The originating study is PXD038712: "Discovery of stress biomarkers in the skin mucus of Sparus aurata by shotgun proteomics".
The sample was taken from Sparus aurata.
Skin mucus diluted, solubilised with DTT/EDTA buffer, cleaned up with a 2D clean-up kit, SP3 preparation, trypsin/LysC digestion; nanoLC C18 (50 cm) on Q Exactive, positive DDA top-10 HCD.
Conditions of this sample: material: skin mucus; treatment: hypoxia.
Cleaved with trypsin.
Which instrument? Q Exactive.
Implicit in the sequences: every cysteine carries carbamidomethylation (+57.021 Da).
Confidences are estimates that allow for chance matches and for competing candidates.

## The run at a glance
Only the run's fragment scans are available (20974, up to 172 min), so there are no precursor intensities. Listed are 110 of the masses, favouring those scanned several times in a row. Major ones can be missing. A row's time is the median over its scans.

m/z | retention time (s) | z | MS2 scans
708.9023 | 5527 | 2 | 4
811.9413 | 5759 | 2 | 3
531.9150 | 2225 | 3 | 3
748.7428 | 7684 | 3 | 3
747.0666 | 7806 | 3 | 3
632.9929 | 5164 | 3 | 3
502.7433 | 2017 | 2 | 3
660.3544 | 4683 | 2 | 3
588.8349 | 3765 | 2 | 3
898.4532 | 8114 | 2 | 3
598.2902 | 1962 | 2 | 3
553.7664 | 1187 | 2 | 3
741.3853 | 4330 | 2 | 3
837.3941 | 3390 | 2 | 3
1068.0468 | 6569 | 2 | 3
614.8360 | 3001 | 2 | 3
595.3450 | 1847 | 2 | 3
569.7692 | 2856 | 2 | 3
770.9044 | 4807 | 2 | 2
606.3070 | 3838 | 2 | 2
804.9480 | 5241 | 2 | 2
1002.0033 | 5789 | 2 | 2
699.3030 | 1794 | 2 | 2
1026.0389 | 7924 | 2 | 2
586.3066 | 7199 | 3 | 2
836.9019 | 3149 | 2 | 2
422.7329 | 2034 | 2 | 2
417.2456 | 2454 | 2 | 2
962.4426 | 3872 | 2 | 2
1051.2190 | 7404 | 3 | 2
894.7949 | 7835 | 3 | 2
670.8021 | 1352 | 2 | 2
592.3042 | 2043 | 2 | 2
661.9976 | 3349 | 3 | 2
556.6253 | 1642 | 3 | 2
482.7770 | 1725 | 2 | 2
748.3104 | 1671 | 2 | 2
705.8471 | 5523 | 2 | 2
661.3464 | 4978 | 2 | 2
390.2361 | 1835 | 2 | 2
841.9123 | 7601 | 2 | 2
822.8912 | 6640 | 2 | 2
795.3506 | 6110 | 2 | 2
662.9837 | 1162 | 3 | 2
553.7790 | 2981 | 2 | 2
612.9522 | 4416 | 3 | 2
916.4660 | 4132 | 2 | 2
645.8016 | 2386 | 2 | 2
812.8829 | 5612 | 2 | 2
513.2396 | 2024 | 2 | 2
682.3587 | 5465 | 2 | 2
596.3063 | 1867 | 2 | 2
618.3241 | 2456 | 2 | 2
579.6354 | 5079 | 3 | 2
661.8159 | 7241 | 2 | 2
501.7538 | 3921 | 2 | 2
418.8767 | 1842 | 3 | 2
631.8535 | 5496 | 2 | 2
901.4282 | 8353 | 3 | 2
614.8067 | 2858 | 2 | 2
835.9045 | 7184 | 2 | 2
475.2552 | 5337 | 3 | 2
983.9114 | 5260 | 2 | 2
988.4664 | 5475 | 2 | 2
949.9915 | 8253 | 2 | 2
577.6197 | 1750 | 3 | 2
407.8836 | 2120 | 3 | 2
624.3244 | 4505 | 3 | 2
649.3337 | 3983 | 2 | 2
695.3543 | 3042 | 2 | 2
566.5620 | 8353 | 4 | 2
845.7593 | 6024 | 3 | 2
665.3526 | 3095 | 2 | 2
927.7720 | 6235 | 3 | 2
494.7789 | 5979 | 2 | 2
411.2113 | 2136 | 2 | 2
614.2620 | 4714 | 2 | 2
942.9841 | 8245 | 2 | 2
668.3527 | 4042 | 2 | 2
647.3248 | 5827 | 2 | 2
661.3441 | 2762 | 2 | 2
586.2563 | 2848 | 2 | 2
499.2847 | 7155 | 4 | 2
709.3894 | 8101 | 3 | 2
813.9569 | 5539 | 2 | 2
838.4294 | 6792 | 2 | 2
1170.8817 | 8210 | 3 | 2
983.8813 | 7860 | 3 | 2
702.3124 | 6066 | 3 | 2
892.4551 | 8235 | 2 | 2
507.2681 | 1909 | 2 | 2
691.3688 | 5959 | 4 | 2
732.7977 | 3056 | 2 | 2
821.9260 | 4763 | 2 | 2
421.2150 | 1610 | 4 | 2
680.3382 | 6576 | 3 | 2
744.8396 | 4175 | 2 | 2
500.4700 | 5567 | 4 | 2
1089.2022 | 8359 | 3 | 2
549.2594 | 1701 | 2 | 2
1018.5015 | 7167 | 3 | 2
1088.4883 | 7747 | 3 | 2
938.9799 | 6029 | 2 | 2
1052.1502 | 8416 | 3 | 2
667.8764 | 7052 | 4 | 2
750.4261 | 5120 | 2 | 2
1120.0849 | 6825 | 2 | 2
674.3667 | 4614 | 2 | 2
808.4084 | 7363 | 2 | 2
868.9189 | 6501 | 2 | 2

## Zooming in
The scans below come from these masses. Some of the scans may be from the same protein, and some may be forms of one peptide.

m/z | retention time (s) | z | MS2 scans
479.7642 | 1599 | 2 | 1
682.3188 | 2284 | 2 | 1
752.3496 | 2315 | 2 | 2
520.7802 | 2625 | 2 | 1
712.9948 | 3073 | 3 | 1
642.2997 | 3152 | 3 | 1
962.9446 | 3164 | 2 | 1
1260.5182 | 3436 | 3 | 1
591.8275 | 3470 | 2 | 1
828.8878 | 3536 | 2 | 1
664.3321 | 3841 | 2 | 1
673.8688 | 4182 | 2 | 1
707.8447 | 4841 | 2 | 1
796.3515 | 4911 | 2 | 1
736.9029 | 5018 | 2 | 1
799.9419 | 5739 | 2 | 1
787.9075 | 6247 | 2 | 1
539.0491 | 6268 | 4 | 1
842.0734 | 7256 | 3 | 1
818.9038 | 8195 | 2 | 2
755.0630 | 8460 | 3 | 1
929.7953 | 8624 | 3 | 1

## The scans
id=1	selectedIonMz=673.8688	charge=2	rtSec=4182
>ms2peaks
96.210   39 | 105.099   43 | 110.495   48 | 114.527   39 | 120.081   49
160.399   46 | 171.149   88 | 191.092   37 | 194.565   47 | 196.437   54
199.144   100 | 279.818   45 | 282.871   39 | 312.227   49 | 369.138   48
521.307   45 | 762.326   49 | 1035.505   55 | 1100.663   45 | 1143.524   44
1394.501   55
ID: VVIFQQEIENK (60%)
Matched peaks:
m/z 199.144: b2
m/z 171.149: a2
m/z 1035.505: y8
m/z 120.081: imm(F)
m/z 312.227: b3

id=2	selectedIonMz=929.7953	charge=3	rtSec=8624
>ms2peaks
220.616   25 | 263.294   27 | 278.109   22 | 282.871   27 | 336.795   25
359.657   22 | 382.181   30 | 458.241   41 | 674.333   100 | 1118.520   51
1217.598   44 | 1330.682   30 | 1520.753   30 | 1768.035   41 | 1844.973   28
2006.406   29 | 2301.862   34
ID: SIWAFGPDTTGPNILVDDTLPSEVDK (60%)
Matched peaks:
m/z 674.333: y6
m/z 1118.520: y10
m/z 1217.598: y11
m/z 458.241: b4
m/z 1330.682: y12

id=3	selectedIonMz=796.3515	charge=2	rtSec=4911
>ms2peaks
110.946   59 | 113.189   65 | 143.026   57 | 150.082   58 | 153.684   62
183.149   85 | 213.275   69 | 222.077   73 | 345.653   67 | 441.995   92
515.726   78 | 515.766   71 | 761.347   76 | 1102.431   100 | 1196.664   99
ID: DNNQSEAASGQQGER at M+1 (35%)
Matched peaks:
m/z 1102.431: b11
m/z 761.347: y7

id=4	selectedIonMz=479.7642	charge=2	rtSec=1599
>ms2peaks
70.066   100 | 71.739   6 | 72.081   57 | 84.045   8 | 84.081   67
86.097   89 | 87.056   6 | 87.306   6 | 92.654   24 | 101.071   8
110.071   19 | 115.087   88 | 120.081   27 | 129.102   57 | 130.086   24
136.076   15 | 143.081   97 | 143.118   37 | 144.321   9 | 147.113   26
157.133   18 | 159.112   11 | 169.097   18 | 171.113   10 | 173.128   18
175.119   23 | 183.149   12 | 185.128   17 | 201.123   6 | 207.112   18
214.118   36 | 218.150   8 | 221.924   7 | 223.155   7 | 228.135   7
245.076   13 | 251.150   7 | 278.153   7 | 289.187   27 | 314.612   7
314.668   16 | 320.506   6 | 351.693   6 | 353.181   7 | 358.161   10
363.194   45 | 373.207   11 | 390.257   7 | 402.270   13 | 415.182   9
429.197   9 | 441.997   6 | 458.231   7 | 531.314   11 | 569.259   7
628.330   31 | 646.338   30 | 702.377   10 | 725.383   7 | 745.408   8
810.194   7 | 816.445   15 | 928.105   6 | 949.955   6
ID: AAAVDEIAAK (99%)
Matched peaks:
m/z 143.081: b2
m/z 86.097: imm(L/I)
m/z 115.087: a2
m/z 84.081: imm(K-NH3)
m/z 72.081: imm(V)
m/z 129.102: y1-H2O
m/z 143.118: int AV-CO
m/z 214.118: b3
m/z 628.330: y6-H2O
m/z 646.338: y6
m/z 289.187: y3
m/z 147.113: y1
m/z 130.086: y1-NH3
m/z 157.133: int IA-CO
m/z 185.128: int IA
m/z 314.668: y6-H2O++
m/z 816.445: y8
m/z 402.270: y4
m/z 245.076: int DE
m/z 531.314: y5
m/z 373.207: y7++
m/z 358.161: int DEI
m/z 171.113: int AV
m/z 429.197: int DEIA
m/z 415.182: int AVDE
m/z 218.150: y2
m/z 745.408: y7
m/z 84.045: imm(E-H2O)
m/z 201.123: y2-NH3

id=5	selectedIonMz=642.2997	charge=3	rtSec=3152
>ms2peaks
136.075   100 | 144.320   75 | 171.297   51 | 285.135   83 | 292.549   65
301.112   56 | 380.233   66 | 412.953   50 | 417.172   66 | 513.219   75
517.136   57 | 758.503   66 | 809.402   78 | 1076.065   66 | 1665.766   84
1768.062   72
ID: FHNNPQQSYSAEFEVK (60%)
Matched peaks:
m/z 136.075: imm(Y)
m/z 285.135: b2
m/z 809.402: y7
m/z 513.219: b4

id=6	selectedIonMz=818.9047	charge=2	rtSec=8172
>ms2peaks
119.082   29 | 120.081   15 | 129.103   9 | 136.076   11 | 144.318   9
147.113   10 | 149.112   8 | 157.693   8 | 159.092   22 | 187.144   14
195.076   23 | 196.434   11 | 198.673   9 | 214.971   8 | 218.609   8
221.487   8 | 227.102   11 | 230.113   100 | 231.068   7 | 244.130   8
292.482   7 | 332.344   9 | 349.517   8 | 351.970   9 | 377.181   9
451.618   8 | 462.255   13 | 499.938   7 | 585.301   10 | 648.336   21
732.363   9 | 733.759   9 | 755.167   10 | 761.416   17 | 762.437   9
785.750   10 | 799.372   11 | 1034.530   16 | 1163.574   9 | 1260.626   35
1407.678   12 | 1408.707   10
ID: TQFPESWLWSDIK (99%)
Matched peaks:
m/z 230.113: b2
m/z 1260.626: y10
m/z 159.092: imm(W)
m/z 648.336: y5
m/z 761.416: y6
m/z 1034.530: y8
m/z 120.081: imm(F)
m/z 462.255: y4
m/z 799.372: int PESWLW
m/z 227.102: int PE
m/z 147.113: y1
m/z 377.181: b3
m/z 1163.574: y9
m/z 129.103: y1-H2O

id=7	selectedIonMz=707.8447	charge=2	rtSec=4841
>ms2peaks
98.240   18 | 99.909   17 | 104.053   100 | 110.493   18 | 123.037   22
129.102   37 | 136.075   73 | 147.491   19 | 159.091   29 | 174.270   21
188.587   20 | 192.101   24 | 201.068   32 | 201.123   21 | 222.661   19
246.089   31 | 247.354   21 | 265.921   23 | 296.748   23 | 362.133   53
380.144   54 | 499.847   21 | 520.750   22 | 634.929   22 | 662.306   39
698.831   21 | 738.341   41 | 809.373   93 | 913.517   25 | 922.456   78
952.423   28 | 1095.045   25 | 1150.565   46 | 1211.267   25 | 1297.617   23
ID: YTDILFTEQER (99%)
Matched peaks:
m/z 809.373: y6
m/z 922.456: y7
m/z 136.075: imm(Y)
m/z 380.144: b3
m/z 362.133: b3-H2O
m/z 1150.565: y9
m/z 662.306: y5
m/z 698.831: precursor-H2O++

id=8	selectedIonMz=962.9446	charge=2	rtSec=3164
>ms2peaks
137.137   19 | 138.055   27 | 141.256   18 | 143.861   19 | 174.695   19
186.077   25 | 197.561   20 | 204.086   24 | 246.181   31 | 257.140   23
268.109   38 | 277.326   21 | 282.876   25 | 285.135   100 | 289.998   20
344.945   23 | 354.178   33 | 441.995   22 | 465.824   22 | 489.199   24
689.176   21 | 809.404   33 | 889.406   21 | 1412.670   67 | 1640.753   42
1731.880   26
ID: FHNNPQQSYSAEFEVK (90%)
Matched peaks:
m/z 285.135: b2
m/z 1412.670: y12
m/z 1640.753: y14
m/z 809.404: y7
m/z 354.178: int PQQ
m/z 246.181: y2
m/z 257.140: a2
m/z 889.406: y15++

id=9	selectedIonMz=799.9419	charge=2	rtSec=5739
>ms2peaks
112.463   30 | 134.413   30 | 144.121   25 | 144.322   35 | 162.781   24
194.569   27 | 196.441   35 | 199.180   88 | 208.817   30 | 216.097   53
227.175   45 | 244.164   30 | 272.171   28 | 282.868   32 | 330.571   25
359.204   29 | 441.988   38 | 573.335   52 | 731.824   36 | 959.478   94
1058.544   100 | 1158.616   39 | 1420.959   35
ID: ILSQVVGDVDTSLPR (90%)
Matched peaks:
m/z 1058.544: y10
m/z 959.478: y9
m/z 199.180: a2
m/z 216.097: int SQ
m/z 573.335: y5
m/z 227.175: b2
m/z 272.171: y2

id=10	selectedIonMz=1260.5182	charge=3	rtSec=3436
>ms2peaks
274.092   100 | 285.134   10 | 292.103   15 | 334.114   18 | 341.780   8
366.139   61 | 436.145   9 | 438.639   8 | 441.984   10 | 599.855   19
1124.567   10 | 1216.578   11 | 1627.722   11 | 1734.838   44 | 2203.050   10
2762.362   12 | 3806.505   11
ID: none found

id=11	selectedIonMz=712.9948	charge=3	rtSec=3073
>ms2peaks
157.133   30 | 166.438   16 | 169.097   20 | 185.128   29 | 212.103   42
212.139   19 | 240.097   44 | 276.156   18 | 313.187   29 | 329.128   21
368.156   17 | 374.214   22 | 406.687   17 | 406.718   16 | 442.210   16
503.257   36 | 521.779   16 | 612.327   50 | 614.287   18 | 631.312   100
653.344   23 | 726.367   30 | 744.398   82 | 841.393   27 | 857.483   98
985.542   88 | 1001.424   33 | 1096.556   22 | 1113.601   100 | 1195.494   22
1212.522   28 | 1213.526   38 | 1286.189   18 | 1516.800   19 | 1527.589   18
ID: LPACPRQ[Deamidated]TPNCDTTTFEK (65%); alternatively LPACPRQTPNCDTTTFEK at M+1 (15%); alternatively LPACPRQTPN[Deamidated]CDTTTFEK (10%)
Either deamidation, or the instrument picked a heavier isotope.
Matched peaks (best match):
m/z 1213.526: y10 M+1
m/z 1001.424: y8
m/z 726.367: y6
m/z 1212.522: y10
m/z 841.393: y7
m/z 1195.494: y10-NH3
m/z 276.156: y2
m/z 442.210: b4

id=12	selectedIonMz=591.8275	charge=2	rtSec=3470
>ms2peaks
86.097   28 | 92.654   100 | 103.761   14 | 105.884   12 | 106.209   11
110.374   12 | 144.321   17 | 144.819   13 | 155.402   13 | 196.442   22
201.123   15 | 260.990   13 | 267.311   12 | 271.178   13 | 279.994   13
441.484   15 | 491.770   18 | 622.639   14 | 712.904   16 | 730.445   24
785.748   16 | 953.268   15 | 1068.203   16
ID: SIHDVLTLER (60%)
Matched peaks:
m/z 86.097: imm(L/I)
m/z 730.445: y6
m/z 491.770: y8++
m/z 201.123: b2

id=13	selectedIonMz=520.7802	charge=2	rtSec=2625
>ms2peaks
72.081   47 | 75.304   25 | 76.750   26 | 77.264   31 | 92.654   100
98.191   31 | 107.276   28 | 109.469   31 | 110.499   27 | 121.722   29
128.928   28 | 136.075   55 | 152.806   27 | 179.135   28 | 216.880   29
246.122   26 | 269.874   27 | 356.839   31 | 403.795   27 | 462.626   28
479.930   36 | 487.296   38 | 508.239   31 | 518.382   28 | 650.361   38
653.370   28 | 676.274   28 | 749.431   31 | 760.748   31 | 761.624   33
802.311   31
ID: QYVYLQAR (90%)
Matched peaks:
m/z 136.075: imm(Y)
m/z 72.081: imm(V)
m/z 650.361: y5
m/z 487.296: y4
m/z 749.431: y6

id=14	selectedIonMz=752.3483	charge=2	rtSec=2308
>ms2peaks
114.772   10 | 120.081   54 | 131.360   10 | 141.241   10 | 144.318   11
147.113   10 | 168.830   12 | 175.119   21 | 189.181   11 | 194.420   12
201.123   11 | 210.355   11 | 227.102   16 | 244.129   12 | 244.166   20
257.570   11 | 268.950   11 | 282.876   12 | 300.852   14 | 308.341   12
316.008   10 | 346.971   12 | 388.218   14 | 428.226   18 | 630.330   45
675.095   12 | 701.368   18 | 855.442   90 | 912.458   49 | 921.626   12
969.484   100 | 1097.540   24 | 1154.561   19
ID: unassigned

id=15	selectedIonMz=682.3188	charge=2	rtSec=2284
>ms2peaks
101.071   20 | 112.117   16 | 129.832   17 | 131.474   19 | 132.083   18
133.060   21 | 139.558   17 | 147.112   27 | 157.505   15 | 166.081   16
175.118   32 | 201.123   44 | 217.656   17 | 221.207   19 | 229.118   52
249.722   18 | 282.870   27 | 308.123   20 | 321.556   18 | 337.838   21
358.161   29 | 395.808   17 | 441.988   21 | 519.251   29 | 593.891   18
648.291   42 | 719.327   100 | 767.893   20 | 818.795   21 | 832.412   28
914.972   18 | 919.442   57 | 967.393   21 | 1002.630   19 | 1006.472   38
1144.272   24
ID: IDESSLAETQDR (99%)
Matched peaks:
m/z 719.327: y6
m/z 919.442: y8
m/z 229.118: b2
m/z 201.123: a2
m/z 648.291: y5
m/z 1006.472: y9
m/z 175.118: y1
m/z 358.161: b3
m/z 519.251: y4
m/z 832.412: y7
m/z 101.071: imm(Q)

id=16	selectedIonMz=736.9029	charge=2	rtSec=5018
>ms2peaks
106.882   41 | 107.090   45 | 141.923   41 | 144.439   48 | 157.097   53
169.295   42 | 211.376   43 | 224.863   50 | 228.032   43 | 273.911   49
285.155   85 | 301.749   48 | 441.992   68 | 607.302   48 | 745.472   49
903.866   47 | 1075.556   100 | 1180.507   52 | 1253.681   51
ID: GVQLPLTSLSQDSK (60%)
Matched peaks:
m/z 1075.556: y10
m/z 285.155: b3
m/z 157.097: b2

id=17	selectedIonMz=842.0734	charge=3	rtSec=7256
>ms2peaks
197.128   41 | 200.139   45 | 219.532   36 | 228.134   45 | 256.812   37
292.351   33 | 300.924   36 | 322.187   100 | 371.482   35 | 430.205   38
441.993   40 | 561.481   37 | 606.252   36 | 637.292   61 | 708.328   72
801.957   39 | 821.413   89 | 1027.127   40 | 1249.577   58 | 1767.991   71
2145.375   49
ID: no confident match

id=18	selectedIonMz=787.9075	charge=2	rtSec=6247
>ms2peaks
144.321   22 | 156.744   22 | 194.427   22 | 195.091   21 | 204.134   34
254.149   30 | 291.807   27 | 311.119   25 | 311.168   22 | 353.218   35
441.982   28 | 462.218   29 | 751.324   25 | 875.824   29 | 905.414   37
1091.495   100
ID: LGITVWSQDLEEGK (90%)
Matched peaks:
m/z 1091.495: y9
m/z 905.414: y8
m/z 204.134: y2
m/z 462.218: y4

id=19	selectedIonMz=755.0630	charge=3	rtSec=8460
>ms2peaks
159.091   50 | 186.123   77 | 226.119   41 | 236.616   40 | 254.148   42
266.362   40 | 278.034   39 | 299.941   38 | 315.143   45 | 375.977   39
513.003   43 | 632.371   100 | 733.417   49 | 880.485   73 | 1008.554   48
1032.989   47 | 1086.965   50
ID: NVPLQDSITTWQFTGISLSR (60%)
Matched peaks:
m/z 632.371: y6
m/z 186.123: a2
m/z 880.485: y8
m/z 159.091: imm(W)
m/z 733.417: y7
m/z 1008.554: y9
m/z 315.143: int WQ

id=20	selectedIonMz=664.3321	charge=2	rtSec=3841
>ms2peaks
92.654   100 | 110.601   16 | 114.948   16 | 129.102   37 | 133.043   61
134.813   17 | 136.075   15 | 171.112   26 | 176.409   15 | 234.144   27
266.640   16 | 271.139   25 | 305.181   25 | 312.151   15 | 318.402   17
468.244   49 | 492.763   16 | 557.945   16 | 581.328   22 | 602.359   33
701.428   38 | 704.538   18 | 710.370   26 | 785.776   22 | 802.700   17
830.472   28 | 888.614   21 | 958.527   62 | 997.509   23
ID: IGCSSLELYASK (99%)
Matched peaks:
m/z 133.043: imm(C(cam))
m/z 468.244: y4
m/z 129.102: y1-H2O
m/z 234.144: y2
m/z 710.370: y6
m/z 171.112: b2
m/z 305.181: y3
m/z 997.509: y9
m/z 581.328: y5
m/z 136.075: imm(Y)

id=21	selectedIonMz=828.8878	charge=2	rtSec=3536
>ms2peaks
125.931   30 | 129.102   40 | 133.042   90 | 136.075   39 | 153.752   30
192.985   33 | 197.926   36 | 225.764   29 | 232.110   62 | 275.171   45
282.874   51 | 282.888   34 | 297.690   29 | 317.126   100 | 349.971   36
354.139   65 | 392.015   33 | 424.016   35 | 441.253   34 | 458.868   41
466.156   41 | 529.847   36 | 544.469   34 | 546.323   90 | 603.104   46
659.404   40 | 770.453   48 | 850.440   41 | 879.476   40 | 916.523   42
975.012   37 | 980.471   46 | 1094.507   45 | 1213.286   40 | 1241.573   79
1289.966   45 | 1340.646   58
ID: GVCVFDETEYRPGK (90%)
Matched peaks:
m/z 317.126: b3
m/z 133.042: imm(C(cam))
m/z 1241.573: y10
m/z 1340.646: y11
m/z 1094.507: y9
m/z 850.440: y7
m/z 129.102: a2
m/z 136.075: imm(Y)

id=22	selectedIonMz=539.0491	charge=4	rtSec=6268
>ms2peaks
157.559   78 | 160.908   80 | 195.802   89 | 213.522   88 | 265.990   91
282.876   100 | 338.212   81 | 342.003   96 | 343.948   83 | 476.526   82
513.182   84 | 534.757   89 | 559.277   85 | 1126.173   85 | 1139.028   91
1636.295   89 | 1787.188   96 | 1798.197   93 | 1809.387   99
ID: unidentified

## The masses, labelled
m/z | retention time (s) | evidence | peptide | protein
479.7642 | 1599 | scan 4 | AAAVDEIAAK | NPLOC4
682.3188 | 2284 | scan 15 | IDESSLAETQDR | STARD10
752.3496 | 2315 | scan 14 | unknown | -
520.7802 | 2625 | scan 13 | QYVYLQAR | Complement C3-like (A0A671YQN5)
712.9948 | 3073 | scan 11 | LPACPRQ[Deamidated]TPNCDTTTFEK (uncertain) | Complement C3-like (A0A671YQN5)
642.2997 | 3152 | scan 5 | FHNNPQQSYSAEFEVK (uncertain) | Complement C3-like (A0A671YQN5), if the peptide is right
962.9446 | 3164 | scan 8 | FHNNPQQSYSAEFEVK | Complement C3-like (A0A671YQN5)
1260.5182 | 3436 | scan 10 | unknown | -
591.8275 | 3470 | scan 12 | SIHDVLTLER (uncertain) | Oxysterol-binding protein (A0A671TYZ2), if the peptide is right
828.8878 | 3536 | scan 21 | GVCVFDETEYRPGK | Mucin-2-like (A0A671WQB2)
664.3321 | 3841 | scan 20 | IGCSSLELYASK | Mucin-2-like (A0A671WQB2)
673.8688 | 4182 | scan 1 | VVIFQQEIENK (uncertain) | ppp2r2ab, if the peptide is right
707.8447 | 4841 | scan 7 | YTDILFTEQER | EFTUD2
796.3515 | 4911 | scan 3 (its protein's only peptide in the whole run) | DNNQSEAASGQQGER at M+1 (only a guess) | RBM41, if the peptide is right (rests on one peptide)
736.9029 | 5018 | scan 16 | GVQLPLTSLSQDSK (uncertain) | DENND4C, if the peptide is right
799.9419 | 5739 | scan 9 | ILSQVVGDVDTSLPR | EFTUD2
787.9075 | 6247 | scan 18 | LGITVWSQDLEEGK | STARD10
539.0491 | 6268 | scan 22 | unknown | -
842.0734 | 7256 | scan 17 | unknown | -
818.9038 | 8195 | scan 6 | TQFPESWLWSDIK | Complement C3-like (A0A671YQN5)
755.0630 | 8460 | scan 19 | NVPLQDSITTWQFTGISLSR (uncertain) | Complement C3-like (A0A671YQN5), if the peptide is right
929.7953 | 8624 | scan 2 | SIWAFGPDTTGPNILVDDTLPSEVDK (uncertain) | EFTUD2, if the peptide is right

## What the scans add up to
- Scans 6, 8, 11 and 13: 4 peptides of Complement C3-like (LOC115582874, A0A671YQN5). These scans cover residues 105-112, 217-232 and 759-789 of its 1660 residues. Scans 5 and 19 may belong here too.
- Scans 7 and 9: 2 peptides of 116 kDa U5 small nuclear ribonucleoprotein component (EFTUD2, A0A671W2B2). These scans cover residues 166-176 and 379-393 of its 971 residues. Scan 2 may belong here too.
- Scans 15 and 18: 2 peptides of START domain-containing protein 10 (STARD10, A0A671VT45). These scans cover residues 99-112 and 312-323 of its 328 residues.
- Scans 20 and 21: 2 peptides of Mucin-2-like (A0A671WQB2). These scans cover residues 2459-2470 and 2654-2667 of its 2935 residues.